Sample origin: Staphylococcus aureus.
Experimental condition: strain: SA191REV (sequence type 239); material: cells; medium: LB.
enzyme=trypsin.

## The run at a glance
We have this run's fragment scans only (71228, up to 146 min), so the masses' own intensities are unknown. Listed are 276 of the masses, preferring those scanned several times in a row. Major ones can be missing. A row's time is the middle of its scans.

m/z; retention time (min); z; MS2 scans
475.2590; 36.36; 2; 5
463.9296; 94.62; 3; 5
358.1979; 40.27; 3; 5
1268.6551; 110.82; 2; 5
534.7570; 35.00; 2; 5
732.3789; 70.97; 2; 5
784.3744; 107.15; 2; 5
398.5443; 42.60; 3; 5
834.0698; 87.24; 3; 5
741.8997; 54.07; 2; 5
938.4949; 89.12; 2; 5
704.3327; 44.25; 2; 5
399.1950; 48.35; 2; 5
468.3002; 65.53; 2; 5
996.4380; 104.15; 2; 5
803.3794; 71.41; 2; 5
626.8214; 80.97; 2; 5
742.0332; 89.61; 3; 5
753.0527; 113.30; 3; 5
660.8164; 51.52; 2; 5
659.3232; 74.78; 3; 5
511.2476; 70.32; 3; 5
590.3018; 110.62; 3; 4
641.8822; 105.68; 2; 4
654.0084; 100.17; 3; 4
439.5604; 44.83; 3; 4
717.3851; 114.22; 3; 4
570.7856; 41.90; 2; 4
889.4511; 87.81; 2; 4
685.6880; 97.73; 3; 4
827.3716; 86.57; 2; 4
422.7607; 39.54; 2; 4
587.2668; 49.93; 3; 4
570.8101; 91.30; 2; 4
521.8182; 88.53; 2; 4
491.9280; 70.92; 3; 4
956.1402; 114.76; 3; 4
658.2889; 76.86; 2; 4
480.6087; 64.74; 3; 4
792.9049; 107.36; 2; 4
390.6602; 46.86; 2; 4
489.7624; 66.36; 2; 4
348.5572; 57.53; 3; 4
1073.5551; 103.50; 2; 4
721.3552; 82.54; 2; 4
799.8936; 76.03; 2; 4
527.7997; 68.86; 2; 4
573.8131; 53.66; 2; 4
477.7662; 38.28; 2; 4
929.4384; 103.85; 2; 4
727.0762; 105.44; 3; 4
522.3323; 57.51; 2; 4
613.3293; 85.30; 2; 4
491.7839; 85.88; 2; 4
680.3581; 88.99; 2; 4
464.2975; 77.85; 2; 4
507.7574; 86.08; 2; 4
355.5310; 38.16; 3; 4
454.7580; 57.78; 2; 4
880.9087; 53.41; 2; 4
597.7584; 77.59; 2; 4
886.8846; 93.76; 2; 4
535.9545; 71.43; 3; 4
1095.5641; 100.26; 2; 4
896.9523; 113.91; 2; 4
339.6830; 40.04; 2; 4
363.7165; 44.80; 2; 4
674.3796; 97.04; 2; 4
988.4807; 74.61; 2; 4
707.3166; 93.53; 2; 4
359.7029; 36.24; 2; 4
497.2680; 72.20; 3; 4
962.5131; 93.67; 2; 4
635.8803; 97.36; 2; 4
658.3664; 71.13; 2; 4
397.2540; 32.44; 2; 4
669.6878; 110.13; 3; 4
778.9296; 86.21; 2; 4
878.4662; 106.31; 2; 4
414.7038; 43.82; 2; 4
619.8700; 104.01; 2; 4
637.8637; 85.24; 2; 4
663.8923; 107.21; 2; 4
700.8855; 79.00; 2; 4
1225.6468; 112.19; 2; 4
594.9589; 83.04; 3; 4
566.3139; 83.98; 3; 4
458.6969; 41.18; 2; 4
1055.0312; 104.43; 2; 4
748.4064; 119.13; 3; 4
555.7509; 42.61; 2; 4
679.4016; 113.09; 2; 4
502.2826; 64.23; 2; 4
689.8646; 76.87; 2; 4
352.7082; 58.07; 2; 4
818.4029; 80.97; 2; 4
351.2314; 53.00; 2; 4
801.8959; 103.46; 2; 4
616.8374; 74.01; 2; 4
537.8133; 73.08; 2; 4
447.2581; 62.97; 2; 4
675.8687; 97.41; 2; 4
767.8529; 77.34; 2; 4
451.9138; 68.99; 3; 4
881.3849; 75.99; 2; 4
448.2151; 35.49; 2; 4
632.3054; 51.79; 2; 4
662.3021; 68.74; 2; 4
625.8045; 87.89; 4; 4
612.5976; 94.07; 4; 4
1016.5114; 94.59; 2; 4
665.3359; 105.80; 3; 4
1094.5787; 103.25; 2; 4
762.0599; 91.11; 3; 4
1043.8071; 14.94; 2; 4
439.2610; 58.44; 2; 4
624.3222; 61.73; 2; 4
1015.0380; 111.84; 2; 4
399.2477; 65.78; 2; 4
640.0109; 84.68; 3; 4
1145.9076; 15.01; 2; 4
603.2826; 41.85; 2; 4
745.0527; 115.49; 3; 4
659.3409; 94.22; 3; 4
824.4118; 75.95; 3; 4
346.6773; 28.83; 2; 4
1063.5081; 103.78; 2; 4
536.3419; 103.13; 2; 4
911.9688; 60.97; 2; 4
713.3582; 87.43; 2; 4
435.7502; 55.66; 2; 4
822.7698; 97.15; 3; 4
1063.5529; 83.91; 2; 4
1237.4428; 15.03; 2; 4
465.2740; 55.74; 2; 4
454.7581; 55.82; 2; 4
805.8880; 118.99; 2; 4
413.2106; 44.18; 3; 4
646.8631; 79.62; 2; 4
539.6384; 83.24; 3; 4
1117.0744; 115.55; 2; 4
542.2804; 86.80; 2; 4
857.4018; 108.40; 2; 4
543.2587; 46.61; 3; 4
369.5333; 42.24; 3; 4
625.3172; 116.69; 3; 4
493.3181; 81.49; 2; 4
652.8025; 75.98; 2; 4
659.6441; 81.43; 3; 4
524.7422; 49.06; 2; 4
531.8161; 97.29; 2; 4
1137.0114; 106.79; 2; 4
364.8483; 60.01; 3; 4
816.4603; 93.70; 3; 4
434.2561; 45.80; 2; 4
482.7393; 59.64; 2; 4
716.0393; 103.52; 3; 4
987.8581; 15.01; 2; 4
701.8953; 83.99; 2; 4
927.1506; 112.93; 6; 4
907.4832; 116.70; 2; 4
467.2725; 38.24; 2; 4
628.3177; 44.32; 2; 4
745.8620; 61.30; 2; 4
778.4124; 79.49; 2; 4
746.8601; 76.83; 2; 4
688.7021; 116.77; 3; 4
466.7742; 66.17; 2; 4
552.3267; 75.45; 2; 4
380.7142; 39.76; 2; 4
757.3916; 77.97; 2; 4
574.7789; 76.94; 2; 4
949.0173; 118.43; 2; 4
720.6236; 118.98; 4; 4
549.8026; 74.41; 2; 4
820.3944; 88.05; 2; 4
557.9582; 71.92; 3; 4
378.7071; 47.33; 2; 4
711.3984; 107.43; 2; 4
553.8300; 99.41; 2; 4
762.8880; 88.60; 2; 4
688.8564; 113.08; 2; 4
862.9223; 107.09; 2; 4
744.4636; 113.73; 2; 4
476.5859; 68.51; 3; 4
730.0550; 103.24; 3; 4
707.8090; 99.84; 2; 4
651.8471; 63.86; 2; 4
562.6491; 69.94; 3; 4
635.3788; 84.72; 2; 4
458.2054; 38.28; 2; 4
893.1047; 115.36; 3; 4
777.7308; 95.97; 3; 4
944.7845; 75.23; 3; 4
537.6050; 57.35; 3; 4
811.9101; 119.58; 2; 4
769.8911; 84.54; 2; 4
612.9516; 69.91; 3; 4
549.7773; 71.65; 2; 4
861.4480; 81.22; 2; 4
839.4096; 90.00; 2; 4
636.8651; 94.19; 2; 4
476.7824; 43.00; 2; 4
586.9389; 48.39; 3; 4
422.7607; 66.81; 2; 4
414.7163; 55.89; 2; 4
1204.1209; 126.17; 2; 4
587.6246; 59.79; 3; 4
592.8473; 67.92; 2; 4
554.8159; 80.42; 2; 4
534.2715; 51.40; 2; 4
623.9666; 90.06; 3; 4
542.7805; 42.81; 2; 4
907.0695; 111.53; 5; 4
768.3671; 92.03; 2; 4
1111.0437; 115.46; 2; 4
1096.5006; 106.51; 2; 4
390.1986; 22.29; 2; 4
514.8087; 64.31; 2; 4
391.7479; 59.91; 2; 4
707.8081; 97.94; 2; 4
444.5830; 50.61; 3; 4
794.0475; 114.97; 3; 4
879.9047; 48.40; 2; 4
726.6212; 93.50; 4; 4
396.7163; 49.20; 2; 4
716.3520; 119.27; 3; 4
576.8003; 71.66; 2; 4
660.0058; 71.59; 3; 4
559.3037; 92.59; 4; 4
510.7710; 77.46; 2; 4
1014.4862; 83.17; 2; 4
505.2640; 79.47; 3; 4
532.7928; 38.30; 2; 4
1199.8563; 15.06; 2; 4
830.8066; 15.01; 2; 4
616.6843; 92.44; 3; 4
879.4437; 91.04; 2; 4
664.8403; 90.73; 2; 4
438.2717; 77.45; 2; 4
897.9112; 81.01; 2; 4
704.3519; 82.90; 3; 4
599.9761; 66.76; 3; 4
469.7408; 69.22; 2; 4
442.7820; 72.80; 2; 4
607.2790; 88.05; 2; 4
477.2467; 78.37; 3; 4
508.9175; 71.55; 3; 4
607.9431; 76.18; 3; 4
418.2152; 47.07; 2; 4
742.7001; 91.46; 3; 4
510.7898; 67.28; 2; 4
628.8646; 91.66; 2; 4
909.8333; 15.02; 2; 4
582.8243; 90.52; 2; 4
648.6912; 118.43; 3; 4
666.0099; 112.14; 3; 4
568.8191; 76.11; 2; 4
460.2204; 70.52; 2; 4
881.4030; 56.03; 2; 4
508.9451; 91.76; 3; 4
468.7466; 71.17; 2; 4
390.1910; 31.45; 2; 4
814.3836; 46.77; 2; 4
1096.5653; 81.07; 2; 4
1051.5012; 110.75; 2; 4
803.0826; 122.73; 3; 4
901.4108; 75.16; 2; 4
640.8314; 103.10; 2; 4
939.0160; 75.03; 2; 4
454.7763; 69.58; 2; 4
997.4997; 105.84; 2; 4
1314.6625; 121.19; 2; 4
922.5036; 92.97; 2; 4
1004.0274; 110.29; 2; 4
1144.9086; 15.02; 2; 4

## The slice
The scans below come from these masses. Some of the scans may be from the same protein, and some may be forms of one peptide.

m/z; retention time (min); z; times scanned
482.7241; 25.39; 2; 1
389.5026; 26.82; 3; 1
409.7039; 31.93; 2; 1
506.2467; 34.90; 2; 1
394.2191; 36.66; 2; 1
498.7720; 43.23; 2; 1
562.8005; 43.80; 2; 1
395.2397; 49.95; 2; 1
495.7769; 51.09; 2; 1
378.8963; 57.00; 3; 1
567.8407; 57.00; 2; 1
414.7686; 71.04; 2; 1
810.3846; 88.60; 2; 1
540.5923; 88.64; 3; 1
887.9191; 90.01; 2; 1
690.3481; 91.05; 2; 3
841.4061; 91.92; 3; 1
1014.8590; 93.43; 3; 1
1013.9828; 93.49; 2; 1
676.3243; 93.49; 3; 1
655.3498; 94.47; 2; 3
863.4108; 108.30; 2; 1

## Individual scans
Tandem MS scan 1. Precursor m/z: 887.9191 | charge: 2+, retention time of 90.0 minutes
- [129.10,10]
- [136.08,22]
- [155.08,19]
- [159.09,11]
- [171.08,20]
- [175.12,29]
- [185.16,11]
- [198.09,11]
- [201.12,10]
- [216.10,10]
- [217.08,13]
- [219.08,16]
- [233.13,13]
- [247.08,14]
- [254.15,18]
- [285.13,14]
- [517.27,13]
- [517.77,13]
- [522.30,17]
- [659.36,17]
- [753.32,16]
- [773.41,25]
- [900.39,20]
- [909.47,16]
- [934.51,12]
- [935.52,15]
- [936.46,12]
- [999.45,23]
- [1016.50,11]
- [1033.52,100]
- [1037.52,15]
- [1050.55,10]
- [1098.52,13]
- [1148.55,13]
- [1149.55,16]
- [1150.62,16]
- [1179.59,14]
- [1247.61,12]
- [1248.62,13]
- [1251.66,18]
What it could be:
#1 DMNYTLQTEIEYVR, 0.90
Source protein: Septation ring formation regulator EzrA (ezrA, P64002)
Fragment assignments:
175.12	y1 +R
909.47	y7
1037.52	y8 +Q
1150.62	y9 +L
1251.66	y10 +T
247.08	b2 +DM
219.08	a2
136.08	immonium Y

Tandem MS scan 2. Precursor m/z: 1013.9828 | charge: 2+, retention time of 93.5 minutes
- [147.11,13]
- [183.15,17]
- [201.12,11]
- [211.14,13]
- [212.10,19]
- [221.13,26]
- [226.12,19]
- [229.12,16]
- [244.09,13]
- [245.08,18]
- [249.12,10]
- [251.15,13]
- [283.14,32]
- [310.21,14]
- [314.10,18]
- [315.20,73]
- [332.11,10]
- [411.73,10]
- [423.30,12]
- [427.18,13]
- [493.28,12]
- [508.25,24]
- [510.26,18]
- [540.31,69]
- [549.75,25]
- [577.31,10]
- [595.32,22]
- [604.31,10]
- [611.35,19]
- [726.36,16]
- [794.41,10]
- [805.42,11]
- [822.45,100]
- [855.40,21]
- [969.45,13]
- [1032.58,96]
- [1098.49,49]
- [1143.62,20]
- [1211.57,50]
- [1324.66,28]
What it could be:
#1 TFEDEANDVLVNAVYAEK, 0.60
Source protein: Septation ring formation regulator EzrA (ezrA, P64002), if the peptide is right
Fragment assignments:
147.11	y1 +K
510.26	y4 +YAE
794.41	y7 +NAV
249.12	b2 +TF
221.13	a2

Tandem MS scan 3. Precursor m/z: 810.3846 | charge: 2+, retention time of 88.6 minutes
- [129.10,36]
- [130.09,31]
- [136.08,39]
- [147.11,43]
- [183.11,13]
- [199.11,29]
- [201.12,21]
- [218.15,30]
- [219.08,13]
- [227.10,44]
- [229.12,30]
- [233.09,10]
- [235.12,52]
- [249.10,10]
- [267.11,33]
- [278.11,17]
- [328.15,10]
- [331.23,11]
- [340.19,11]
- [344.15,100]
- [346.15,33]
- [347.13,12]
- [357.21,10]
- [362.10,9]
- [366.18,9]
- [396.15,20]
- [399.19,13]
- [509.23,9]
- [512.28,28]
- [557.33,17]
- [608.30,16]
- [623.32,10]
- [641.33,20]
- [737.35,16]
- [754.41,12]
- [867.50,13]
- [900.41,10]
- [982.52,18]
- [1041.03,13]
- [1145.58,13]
What it could be:
#1 LDDMYDLIEHEVK, 0.99
Source protein: Septation ring formation regulator EzrA (ezrA, P64002)
Fragment assignments:
147.11	y1 +K
512.28	y4 +HEV
641.33	y5 +E
754.41	y6 +I
867.50	y7 +L
982.52	y8 +D
1145.58	y9 +Y
229.12	b2 +LD
344.15	b3 +D
129.10	y1-H2O
130.09	y1-NH3
357.21	y3-H2O
623.32	y5-H2O
201.12	a2
249.10	internal EH-H2O
267.11	internal EH
362.10	internal DDM
366.18	internal HEV
396.15	internal EHE
509.23	internal IEHE
136.08	immonium Y

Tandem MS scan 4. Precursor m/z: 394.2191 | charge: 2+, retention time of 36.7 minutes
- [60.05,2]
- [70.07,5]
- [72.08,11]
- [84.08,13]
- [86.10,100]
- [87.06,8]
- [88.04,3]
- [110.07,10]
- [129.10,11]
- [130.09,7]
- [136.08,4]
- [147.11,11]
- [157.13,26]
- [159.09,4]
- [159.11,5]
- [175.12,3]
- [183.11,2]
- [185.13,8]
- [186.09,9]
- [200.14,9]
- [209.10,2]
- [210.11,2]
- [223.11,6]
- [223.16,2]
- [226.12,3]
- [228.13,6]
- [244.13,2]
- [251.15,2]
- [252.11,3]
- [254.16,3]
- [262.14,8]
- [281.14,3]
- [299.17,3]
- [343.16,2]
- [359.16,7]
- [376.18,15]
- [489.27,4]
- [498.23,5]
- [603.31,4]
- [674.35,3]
What it could be:
#1 LANINDK, 0.99
Source protein: Septation ring formation regulator EzrA (ezrA, P64002)
Fragment assignments:
147.11	y1 +K
262.14	y2 +D
376.18	y3 +N
489.27	y4 +I
603.31	y5 +N
674.35	y6 +A
185.13	b2 +LA
299.17	b3 +N
129.10	y1-H2O
130.09	y1-NH3
244.13	y2-H2O
359.16	y3-NH3
157.13	a2
186.09	internal AN
200.14	internal NI-CO
228.13	internal NI
343.16	internal IND
84.08	immonium K-NH3
86.10	immonium L/I
87.06	immonium N
88.04	immonium D

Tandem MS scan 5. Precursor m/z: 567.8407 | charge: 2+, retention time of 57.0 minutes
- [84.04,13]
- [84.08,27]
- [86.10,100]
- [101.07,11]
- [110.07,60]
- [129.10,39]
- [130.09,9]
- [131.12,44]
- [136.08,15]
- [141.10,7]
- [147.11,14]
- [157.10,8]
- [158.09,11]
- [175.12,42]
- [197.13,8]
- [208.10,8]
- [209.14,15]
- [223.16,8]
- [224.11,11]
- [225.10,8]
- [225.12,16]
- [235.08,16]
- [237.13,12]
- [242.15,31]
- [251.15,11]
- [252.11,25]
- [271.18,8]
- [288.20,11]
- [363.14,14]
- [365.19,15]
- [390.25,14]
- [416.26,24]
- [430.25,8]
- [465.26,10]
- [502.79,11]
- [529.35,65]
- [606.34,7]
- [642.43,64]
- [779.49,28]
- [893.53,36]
What it could be:
#1 LQNHLIQLR, 0.99
Source protein: Septation ring formation regulator EzrA (ezrA, P64002)
Fragment assignments:
175.12	y1 +R
288.20	y2 +L
416.26	y3 +Q
529.35	y4 +I
642.43	y5 +L
779.49	y6 +H
390.25	y6^2
893.53	y7 +N
242.15	b2 +LQ
606.34	b5 +NHL
158.09	y1-NH3
271.18	y2-NH3
502.79	y8-NH3^2
225.12	b2-NH3
223.16	internal HL-CO
224.11	internal NH-CO
251.15	internal HL
252.11	internal NH
365.19	internal NHL
84.04	immonium Q-NH3
86.10	immonium L/I
101.07	immonium Q
110.07	immonium H

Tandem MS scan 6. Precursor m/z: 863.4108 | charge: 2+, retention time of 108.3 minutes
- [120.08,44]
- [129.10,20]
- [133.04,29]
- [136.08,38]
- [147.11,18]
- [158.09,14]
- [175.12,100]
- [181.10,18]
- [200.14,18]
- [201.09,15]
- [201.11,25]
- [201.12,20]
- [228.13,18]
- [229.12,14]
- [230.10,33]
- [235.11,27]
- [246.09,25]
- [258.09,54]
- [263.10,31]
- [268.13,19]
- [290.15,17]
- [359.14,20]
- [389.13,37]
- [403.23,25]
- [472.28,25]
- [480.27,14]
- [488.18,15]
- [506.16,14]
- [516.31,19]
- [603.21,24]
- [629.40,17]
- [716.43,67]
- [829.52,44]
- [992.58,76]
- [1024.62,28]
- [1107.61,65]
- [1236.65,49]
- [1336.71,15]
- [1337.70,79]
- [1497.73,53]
What it could be:
#1 MPC[Carbamidomethyl]TEDYLSLILN[Deamidated]R, 0.99
Source protein: Albumin (ALB, P02769, Bos taurus), a common contaminant
Fragment assignments:
175.12	y1 +R
290.15	y2 +N[Deamidated]
403.23	y3 +L
516.31	y4 +I
629.40	y5 +L
716.43	y6 +S
829.52	y7 +L
992.58	y8 +Y
1107.61	y9 +D
1236.65	y10 +E
1337.70	y11 +T
1497.73	y12 +C[Carbamidomethyl]
389.13	b3 +MPC[Carbamidomethyl]
158.09	y1-NH3
201.11	a2
201.12	internal LS
229.12	internal LN[Deamidated]
230.10	internal PC[Carbamidomethyl]-CO
258.09	internal PC[Carbamidomethyl]
359.14	internal PC[Carbamidomethyl]T
488.18	internal PC[Carbamidomethyl]TE
506.16	internal C[Carbamidomethyl]TED
603.21	internal PC[Carbamidomethyl]TED
133.04	immonium C(cam)
136.08	immonium Y

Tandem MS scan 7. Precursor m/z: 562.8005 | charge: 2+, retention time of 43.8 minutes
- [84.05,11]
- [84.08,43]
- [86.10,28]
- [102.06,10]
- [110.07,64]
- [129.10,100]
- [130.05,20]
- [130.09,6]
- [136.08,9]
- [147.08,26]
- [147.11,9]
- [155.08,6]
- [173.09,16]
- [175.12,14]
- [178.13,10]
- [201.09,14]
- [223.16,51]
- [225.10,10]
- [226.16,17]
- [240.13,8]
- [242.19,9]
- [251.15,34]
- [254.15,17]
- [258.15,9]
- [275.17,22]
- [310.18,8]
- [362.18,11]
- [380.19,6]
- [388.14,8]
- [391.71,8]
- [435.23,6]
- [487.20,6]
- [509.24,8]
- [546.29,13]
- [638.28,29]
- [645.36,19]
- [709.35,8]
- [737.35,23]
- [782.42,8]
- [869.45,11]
What it could be:
#1 HIEEEVIKQ, 0.99
Source protein: Septation ring formation regulator EzrA (ezrA, P64002)
Fragment assignments:
147.08	y1 +Q
275.17	y2 +K
251.15	b2 +HI
380.19	b3 +E
509.24	b4 +E
638.28	b5 +E
737.35	b6 +V
130.05	y1-NH3
258.15	y2-NH3
362.18	b3-H2O
223.16	a2
709.35	a6
242.19	internal IK
388.14	internal EEE
487.20	internal EEEV
84.05	immonium E-H2O
84.08	immonium K-NH3
86.10	immonium L/I
102.06	immonium E
110.07	immonium H

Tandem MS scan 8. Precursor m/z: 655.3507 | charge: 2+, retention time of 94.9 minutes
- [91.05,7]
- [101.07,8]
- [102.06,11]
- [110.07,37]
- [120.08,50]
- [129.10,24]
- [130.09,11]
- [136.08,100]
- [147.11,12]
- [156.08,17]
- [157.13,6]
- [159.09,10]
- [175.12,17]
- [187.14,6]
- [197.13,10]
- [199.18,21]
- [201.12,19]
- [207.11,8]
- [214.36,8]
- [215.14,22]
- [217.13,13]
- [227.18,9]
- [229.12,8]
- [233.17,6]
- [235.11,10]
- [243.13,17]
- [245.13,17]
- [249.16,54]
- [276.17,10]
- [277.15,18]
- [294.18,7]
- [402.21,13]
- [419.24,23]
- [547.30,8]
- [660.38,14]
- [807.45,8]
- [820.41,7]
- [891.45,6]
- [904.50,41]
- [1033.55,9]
What it could be:
#1 IYEPFLQPFR, 0.99
Source protein: Cell division protein (QU38_12285, A0AA40MH50)
Fragment assignments:
175.12	y1 +R
419.24	y3 +PF
547.30	y4 +Q
660.38	y5 +L
807.45	y6 +F
904.50	y7 +P
1033.55	y8 +E
277.15	b2 +IY
402.21	y3-NH3
249.16	a2
217.13	internal PF-CO
245.13	internal PF
101.07	immonium Q
102.06	immonium E
120.08	immonium F
136.08	immonium Y

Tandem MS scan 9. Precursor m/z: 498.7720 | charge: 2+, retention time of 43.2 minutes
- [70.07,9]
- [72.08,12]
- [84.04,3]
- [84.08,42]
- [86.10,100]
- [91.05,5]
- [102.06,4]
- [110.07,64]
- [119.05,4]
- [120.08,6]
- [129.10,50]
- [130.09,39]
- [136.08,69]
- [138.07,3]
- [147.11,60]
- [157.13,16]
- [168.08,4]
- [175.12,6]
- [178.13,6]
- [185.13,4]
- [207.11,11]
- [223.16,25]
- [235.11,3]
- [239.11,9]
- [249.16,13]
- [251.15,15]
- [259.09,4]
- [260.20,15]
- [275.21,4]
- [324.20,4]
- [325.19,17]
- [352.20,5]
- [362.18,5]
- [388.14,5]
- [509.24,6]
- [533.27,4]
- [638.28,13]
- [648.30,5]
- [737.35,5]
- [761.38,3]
Relative to scan 7, this peptide measures about 128.06 Da lighter. The peaks in common include scan 7's b2, b4, b5 and b6. Moved by the same mass: that scan's y2 to 147.11 (y1 here).
What it could be:
#1 HIEEEVIK, 0.99
Source protein: Septation ring formation regulator EzrA (ezrA, P64002)
Fragment assignments:
147.11	y1 +K
260.20	y2 +I
251.15	b2 +HI
509.24	b4 +EE
638.28	b5 +E
737.35	b6 +V
129.10	y1-H2O
130.09	y1-NH3
362.18	b3-H2O
223.16	a2
352.20	a3
259.09	internal EE
388.14	internal EEE
72.08	immonium V
84.04	immonium E-H2O
84.08	immonium K-NH3
86.10	immonium L/I
102.06	immonium E
110.07	immonium H

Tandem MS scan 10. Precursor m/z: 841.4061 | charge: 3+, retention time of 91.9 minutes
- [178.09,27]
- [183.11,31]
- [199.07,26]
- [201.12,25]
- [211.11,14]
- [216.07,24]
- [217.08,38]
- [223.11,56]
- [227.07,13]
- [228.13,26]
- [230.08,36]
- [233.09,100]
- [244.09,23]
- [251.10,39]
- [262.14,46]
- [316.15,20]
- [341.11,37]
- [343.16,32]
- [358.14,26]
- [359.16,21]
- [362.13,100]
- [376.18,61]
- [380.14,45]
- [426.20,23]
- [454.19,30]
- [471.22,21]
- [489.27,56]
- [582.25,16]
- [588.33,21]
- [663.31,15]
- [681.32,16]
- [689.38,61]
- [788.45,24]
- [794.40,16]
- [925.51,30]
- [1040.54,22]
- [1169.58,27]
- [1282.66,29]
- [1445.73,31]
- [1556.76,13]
What it could be:
#1 YSEVQDNLQYLEDHVTVINDK, 0.99
Source protein: Septation ring formation regulator EzrA (ezrA, P64002)
Fragment assignments:
262.14	y2 +DK
376.18	y3 +N
489.27	y4 +I
588.33	y5 +V
689.38	y6 +T
788.45	y7 +V
925.51	y8 +H
1040.54	y9 +D
1169.58	y10 +E
1282.66	y11 +L
1445.73	y12 +Y
251.10	b2 +YS
380.14	b3 +E
359.16	y3-NH3
1556.76	y13-NH3
233.09	b2-H2O
362.13	b3-H2O
223.11	a2
183.11	internal VT-H2O
199.07	internal SE-H2O
201.12	internal VT
217.08	internal SE
228.13	internal VQ
230.08	internal DN
244.09	internal QD
316.15	internal SEV
343.16	internal VQD
358.14	internal QDN
471.22	internal QDNL

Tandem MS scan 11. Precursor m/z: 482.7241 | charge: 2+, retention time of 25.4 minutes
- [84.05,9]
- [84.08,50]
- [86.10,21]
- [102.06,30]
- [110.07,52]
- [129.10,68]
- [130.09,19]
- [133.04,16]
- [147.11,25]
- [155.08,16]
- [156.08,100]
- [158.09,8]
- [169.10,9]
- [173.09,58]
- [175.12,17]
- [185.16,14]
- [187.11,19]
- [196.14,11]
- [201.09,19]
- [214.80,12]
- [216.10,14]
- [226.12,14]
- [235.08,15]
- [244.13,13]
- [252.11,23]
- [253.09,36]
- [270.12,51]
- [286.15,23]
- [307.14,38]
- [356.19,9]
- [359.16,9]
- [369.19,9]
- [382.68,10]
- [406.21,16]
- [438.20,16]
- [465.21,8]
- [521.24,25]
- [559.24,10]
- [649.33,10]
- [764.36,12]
What it could be:
#1 AEDKDVC[Carbamidomethyl]K, 0.99
Source protein: Albumin (ALB, P02769, Bos taurus), a common contaminant
Fragment assignments:
147.11	y1 +K
307.14	y2 +C[Carbamidomethyl]
406.21	y3 +V
521.24	y4 +D
649.33	y5 +K
764.36	y6 +D
382.68	y6^2
201.09	b2 +AE
559.24	b5 +DKD
129.10	y1-H2O
130.09	y1-NH3
438.20	y7-H2O^2
173.09	a2
359.16	internal DKD
84.05	immonium E-H2O
84.08	immonium K-NH3
102.06	immonium E
133.04	immonium C(cam)

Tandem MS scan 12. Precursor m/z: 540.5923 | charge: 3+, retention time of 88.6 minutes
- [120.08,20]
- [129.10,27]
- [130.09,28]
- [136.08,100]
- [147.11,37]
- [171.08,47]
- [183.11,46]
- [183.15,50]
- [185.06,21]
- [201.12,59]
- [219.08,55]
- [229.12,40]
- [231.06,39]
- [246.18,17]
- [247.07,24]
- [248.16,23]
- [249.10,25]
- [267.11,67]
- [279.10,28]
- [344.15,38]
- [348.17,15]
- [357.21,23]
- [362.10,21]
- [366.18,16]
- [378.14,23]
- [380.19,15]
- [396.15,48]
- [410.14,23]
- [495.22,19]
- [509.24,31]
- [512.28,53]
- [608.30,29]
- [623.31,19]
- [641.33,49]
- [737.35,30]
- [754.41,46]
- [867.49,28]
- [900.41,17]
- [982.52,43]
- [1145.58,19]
Same neutral mass as scan 3, in a different charge state and at about the same time. The peaks in common include that scan's b3, y1, y4, y5, y6, y7, y8 and y9.
What it could be:
#1 LDDMYDLIEHEVK, 0.99
Source protein: Septation ring formation regulator EzrA (ezrA, P64002)
Fragment assignments:
147.11	y1 +K
246.18	y2 +V
512.28	y4 +HE
641.33	y5 +E
754.41	y6 +I
867.49	y7 +L
982.52	y8 +D
1145.58	y9 +Y
229.12	b2 +LD
344.15	b3 +D
129.10	y1-H2O
130.09	y1-NH3
357.21	y3-H2O
623.31	y5-H2O
201.12	a2
219.08	internal DM-CO
231.06	internal DD
247.07	internal DM
249.10	internal EH-H2O
267.11	internal EH
279.10	internal YD
348.17	internal HEV-H2O
362.10	internal DDM
366.18	internal HEV
378.14	internal EHE-H2O
380.19	internal IEH
396.15	internal EHE
410.14	internal DMY
495.22	internal EHEV
509.24	internal IEHE
136.08	immonium Y

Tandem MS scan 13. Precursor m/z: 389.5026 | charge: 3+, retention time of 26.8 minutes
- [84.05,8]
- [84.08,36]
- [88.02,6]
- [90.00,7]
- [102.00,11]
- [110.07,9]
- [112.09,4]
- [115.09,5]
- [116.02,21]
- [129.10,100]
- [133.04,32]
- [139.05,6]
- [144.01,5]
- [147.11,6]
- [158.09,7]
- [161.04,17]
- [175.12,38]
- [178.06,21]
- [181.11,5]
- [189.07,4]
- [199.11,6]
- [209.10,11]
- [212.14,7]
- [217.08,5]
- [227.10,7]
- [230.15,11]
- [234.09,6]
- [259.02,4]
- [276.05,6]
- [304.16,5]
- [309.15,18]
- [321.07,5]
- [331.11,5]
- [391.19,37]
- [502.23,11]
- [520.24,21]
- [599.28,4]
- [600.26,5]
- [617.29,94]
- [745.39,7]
What it could be:
#1 C[Carbamidomethyl]C[Carbamidomethyl]TKPESER, 0.99
Source protein: Albumin (ALB, P02769, Bos taurus), a common contaminant
Fragment assignments:
175.12	y1 +R
304.16	y2 +E
391.19	y3 +S
520.24	y4 +E
617.29	y5 +P
309.15	y5^2
745.39	y6 +K
321.07	b2 +C[Carbamidomethyl]C[Carbamidomethyl]
158.09	y1-NH3
502.23	y4-H2O
599.28	y5-H2O
600.26	y5-NH3
133.04	a1
199.11	internal PE-CO
212.14	internal TK-H2O
217.08	internal ES
227.10	internal PE
230.15	internal TK
84.05	immonium E-H2O
84.08	immonium K-NH3
112.09	immonium R-NH3

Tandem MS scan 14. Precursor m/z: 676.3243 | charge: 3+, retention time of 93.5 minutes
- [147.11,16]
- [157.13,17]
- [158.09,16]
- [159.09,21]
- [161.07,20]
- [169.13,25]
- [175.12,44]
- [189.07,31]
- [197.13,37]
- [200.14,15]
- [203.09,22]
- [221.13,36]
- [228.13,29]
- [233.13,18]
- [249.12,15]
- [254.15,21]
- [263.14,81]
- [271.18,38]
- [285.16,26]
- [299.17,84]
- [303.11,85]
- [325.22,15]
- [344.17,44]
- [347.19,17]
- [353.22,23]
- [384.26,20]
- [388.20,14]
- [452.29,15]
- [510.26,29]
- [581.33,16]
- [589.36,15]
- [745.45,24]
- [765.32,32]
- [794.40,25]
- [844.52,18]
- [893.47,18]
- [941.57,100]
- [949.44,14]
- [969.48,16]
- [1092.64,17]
What it could be:
#1 TFEDEANDVLVNAVYAEK, 0.90
Source protein: Septation ring formation regulator EzrA (ezrA, P64002)
Fragment assignments:
147.11	y1 +K
347.19	y3 +AE
510.26	y4 +Y
794.40	y7 +NAV
893.47	y8 +V
249.12	b2 +TF
221.13	a2

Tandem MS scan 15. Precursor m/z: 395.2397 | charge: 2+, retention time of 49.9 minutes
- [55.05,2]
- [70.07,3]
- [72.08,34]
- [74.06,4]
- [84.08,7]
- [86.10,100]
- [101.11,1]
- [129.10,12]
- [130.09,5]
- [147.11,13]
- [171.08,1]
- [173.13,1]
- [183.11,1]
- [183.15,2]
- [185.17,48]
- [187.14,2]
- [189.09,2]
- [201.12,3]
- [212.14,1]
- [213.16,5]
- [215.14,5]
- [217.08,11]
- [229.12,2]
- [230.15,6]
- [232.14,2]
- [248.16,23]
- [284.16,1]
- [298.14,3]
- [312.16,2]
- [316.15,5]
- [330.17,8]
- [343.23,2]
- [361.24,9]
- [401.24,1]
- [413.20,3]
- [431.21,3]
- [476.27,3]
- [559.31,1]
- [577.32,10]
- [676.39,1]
What it could be:
#1 LVTDLTK, 0.95
Source protein: Albumin (ALB, P02769, Bos taurus), a common contaminant
Fragment assignments:
147.11	y1 +K
248.16	y2 +T
361.24	y3 +L
476.27	y4 +D
577.32	y5 +T
676.39	y6 +V
213.16	b2 +LV
129.10	y1-H2O
130.09	y1-NH3
230.15	y2-H2O
343.23	y3-H2O
559.31	y5-H2O
185.17	a2
173.13	internal VT-CO
183.11	internal VT-H2O
187.14	internal LT-CO
189.09	internal TD-CO
201.12	internal VT
215.14	internal LT
217.08	internal TD
229.12	internal DL
298.14	internal VTD-H2O
312.16	internal TDL-H2O
316.15	internal VTD
330.17	internal TDL
431.21	internal TDLT
72.08	immonium V
74.06	immonium T
84.08	immonium K-NH3
86.10	immonium L/I
101.11	immonium K

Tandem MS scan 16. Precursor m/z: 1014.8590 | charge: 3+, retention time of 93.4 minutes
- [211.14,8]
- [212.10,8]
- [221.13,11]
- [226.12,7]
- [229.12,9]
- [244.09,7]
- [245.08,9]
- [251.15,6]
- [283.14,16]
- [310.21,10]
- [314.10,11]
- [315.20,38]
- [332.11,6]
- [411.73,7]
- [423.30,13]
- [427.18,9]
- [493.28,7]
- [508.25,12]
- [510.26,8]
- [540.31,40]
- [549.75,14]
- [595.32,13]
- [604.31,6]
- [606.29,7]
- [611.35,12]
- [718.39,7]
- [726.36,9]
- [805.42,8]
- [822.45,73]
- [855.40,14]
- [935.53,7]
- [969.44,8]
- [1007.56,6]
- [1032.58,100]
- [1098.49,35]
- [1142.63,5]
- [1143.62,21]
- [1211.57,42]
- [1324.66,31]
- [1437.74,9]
What it could be:
#1 VSKIVIQMNTFEDEANDVLVNAVYAEK with an M+3 precursor, 0.35
Source protein: Septation ring formation regulator EzrA (ezrA, P64002), if the peptide is right
Fragment assignments:
510.26	y4
315.20	b3 +VSK

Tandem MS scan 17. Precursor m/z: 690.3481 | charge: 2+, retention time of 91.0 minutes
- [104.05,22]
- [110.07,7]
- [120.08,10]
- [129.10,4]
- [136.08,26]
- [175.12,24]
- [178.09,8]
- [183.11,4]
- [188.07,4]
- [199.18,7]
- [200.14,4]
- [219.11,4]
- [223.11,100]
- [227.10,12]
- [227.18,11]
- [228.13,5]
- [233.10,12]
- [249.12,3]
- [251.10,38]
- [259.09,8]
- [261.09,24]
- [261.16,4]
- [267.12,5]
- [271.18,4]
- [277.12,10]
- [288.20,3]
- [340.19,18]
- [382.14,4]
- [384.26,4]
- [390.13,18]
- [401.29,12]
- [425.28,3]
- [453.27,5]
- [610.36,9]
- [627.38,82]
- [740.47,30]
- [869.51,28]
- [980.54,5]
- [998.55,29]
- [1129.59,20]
What it could be:
#1 SYMEEIPELIR, 0.99
Source protein: Septation ring formation regulator EzrA (ezrA, P64002)
Fragment assignments:
175.12	y1 +R
288.20	y2 +I
401.29	y3 +L
627.38	y5 +PE
740.47	y6 +I
869.51	y7 +E
998.55	y8 +E
1129.59	y9 +M
251.10	b2 +SY
382.14	b3 +M
271.18	y2-NH3
384.26	y3-NH3
610.36	y5-NH3
980.54	y8-H2O
223.11	a2
199.18	internal LI-CO
227.10	internal PE
227.18	internal LI
233.10	internal ME-CO
259.09	internal EE
261.09	internal ME
340.19	internal EIP
390.13	internal MEE
453.27	internal IPEL
104.05	immonium M
136.08	immonium Y

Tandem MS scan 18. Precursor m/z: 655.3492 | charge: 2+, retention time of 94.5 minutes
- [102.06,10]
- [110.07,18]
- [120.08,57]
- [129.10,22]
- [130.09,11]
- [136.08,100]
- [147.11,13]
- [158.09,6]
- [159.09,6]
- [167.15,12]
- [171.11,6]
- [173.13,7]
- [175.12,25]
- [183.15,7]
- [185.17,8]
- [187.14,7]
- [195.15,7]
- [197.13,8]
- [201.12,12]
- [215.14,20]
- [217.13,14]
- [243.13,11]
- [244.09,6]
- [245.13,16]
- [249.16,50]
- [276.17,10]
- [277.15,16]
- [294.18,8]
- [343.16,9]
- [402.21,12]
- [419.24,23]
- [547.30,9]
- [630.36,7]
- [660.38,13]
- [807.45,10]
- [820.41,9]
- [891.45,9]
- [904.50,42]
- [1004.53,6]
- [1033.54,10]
Same precursor as scan 8 and at about the same time. Recurring here: scan 8's b2, y1, y3, y4, y5, y6, y7 and y8.
What it could be:
#1 IYEPFLQPFR, 0.99
Source protein: Cell division protein (QU38_12285, A0AA40MH50)
Fragment assignments:
175.12	y1 +R
419.24	y3 +PF
547.30	y4 +Q
660.38	y5 +L
807.45	y6 +F
904.50	y7 +P
1033.54	y8 +E
277.15	b2 +IY
158.09	y1-NH3
402.21	y3-NH3
249.16	a2
217.13	internal PF-CO
245.13	internal PF
102.06	immonium E
120.08	immonium F
136.08	immonium Y

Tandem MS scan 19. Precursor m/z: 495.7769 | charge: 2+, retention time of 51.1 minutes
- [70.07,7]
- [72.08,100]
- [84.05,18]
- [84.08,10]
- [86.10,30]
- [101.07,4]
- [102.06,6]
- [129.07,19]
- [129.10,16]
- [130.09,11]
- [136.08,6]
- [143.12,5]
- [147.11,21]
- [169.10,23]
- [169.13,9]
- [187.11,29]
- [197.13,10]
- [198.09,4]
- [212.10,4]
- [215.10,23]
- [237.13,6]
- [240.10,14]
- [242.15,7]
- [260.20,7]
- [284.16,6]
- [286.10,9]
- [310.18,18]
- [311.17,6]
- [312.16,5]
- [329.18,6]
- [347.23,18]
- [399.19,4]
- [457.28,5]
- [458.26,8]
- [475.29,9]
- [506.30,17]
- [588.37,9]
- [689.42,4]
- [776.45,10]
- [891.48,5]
What it could be:
#1 VDSTLQSLK, 0.99
Source protein: Septation ring formation regulator EzrA (ezrA, P64002)
Fragment assignments:
147.11	y1 +K
260.20	y2 +L
347.23	y3 +S
475.29	y4 +Q
588.37	y5 +L
689.42	y6 +T
776.45	y7 +S
891.48	y8 +D
215.10	b2 +VD
129.10	y1-H2O
130.09	y1-NH3
457.28	y4-H2O
458.26	y4-NH3
187.11	a2
242.15	internal LQ
311.17	internal LQS-H2O
329.18	internal LQS
72.08	immonium V
84.05	immonium Q-NH3
84.08	immonium K-NH3
86.10	immonium L/I
101.07	immonium Q

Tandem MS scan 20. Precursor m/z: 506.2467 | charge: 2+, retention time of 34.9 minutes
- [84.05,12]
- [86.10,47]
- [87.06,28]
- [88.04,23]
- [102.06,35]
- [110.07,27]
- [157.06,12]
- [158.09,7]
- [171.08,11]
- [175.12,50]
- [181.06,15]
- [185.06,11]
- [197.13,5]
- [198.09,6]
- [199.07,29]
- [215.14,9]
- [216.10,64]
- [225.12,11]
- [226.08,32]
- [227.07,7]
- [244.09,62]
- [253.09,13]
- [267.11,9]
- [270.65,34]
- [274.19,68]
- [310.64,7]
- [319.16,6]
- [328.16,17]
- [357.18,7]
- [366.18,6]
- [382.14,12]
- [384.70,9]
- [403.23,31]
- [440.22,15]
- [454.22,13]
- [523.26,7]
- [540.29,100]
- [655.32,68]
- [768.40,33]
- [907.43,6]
What it could be:
#1 NEIDHEVR, 0.99
Source protein: Septation ring formation regulator EzrA (ezrA, P64002)
Fragment assignments:
175.12	y1 +R
274.19	y2 +V
403.23	y3 +E
540.29	y4 +H
270.65	y4^2
655.32	y5 +D
328.16	y5^2
768.40	y6 +I
384.70	y6^2
244.09	b2 +NE
357.18	b3 +I
158.09	y1-NH3
523.26	y4-NH3
319.16	y5-H2O^2
440.22	y7-H2O^2
226.08	b2-H2O
227.07	b2-NH3
87.06	a1
216.10	a2
253.09	internal DH
267.11	internal HE
366.18	internal IDH
382.14	internal DHE
84.05	immonium E-H2O
86.10	immonium L/I
88.04	immonium D
102.06	immonium E
110.07	immonium H

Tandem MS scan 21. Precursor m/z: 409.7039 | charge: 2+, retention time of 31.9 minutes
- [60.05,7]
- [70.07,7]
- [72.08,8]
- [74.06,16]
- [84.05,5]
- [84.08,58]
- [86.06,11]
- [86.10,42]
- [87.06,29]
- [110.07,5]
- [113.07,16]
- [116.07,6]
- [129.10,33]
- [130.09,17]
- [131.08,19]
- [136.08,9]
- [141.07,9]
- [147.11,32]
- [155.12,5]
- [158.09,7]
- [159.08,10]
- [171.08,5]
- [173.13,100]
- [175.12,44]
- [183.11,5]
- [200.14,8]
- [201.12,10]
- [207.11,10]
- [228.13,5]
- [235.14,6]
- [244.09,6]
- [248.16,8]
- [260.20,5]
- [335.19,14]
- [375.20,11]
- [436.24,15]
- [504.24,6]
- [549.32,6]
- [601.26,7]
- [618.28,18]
What it could be:
#1 SLNEAER, 0.95
Source protein: Septation ring formation regulator EzrA (ezrA, P64002)
Fragment assignments:
175.12	y1 +R
375.20	y3 +AE
504.24	y4 +E
618.28	y5 +N
201.12	b2 +SL
158.09	y1-NH3
601.26	y5-NH3
183.11	b2-H2O
60.05	a1
173.13	a2
200.14	internal LN-CO
228.13	internal LN
244.09	internal NE
84.05	immonium E-H2O
86.10	immonium L/I
87.06	immonium N

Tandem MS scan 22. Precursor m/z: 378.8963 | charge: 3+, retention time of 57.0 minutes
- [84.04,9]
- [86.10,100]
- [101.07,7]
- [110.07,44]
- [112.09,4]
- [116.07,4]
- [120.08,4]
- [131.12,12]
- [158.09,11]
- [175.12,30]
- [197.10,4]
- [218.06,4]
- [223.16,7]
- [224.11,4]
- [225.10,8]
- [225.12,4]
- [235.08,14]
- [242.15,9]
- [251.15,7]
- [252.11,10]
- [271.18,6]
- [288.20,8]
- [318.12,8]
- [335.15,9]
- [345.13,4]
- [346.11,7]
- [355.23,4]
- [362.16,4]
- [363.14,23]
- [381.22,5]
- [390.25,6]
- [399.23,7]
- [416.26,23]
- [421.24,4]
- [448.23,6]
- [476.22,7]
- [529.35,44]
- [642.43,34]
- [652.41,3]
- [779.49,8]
Same neutral mass as scan 5, in a different charge state and at about the same time. The peaks in common include that scan's b2, y1, y2, y3, y4, y5, y6 and y6^2.
What it could be:
#1 LQNHLIQLR, 0.99
Source protein: Septation ring formation regulator EzrA (ezrA, P64002)
Fragment assignments:
175.12	y1 +R
288.20	y2 +L
416.26	y3 +Q
529.35	y4 +I
642.43	y5 +L
779.49	y6 +H
390.25	y6^2
242.15	b2 +LQ
158.09	y1-NH3
271.18	y2-NH3
399.23	y3-NH3
225.12	b2-NH3
476.22	b4-NH3
223.16	internal HL-CO
224.11	internal NH-CO
251.15	internal HL
252.11	internal NH
355.23	internal LIQ
84.04	immonium Q-NH3
86.10	immonium L/I
101.07	immonium Q
110.07	immonium H
112.09	immonium R-NH3

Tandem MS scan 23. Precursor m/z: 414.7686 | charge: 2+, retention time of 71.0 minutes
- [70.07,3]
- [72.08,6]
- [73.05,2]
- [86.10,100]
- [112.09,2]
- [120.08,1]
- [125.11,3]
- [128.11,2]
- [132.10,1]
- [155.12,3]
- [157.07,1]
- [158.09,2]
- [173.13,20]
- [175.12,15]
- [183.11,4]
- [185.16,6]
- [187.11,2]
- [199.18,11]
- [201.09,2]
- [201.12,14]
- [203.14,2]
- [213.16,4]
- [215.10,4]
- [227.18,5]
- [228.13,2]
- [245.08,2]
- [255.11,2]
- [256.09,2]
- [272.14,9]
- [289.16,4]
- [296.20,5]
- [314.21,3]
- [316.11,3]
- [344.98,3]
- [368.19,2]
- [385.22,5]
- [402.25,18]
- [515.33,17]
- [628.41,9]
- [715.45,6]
What it could be:
#1 LSLILNR, 0.99
Source protein: Albumin (ALB, P02769, Bos taurus), a common contaminant
Fragment assignments:
175.12	y1 +R
289.16	y2 +N
402.25	y3 +L
515.33	y4 +I
628.41	y5 +L
715.45	y6 +S
201.12	b2 +LS
314.21	b3 +L
158.09	y1-NH3
272.14	y2-NH3
385.22	y3-NH3
183.11	b2-H2O
296.20	b3-H2O
173.13	a2
199.18	internal LI-CO
227.18	internal LI
228.13	internal LN
86.10	immonium L/I
112.09	immonium R-NH3

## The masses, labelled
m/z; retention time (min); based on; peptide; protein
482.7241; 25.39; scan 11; AEDKDVC[Carbamidomethyl]K; ALB of Bos taurus, a contaminant
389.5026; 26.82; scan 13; C[Carbamidomethyl]C[Carbamidomethyl]TKPESER; ALB of Bos taurus, a contaminant
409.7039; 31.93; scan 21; SLNEAER; ezrA
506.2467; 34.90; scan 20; NEIDHEVR; ezrA
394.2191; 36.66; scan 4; LANINDK; ezrA
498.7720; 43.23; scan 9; HIEEEVIK; ezrA
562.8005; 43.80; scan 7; HIEEEVIKQ; ezrA
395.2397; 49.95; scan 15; LVTDLTK; ALB of Bos taurus, a contaminant
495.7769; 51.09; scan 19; VDSTLQSLK; ezrA
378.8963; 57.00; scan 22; LQNHLIQLR; ezrA
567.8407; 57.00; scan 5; LQNHLIQLR; ezrA
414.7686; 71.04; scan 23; LSLILNR; ALB of Bos taurus, a contaminant
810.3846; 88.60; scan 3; LDDMYDLIEHEVK; ezrA
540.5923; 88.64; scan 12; LDDMYDLIEHEVK; ezrA
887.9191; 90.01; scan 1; DMNYTLQTEIEYVR; ezrA
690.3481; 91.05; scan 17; SYMEEIPELIR; ezrA
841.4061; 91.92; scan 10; YSEVQDNLQYLEDHVTVINDK; ezrA
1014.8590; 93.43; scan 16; VSKIVIQMNTFEDEANDVLVNAVYAEK with an M+3 precursor (only a guess); ezrA, if the peptide is right
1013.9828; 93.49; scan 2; TFEDEANDVLVNAVYAEK (uncertain); ezrA, if the peptide is right
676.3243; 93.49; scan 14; TFEDEANDVLVNAVYAEK; ezrA
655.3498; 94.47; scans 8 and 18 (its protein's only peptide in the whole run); IYEPFLQPFR; Cell division protein (A0AA40MH50) (rests on one peptide)
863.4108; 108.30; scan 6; MPC[Carbamidomethyl]TEDYLSLILN[Deamidated]R; ALB of Bos taurus, a contaminant

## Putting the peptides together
- Scans 1, 3, 4, 5, 7, 9, 10, 12, 14, 17, 19, 20, 21 and 22: 12 peptides of Septation ring formation regulator EzrA (ezrA, P64002). These scans cover residues 212-222, 254-262, 284-303, 324-337, 378-398, 402-410, 451-458, 487-504, 522-528 and 556-564 of its 564 residues. Scans 2 and 16 may belong here too.
- Scans 6, 11, 13, 15 and 23: 5 peptides of Albumin (ALB, P02769, Bos taurus), a common contaminant. These scans cover residues 257-263, 333-340 and 460-482 of its 607 residues.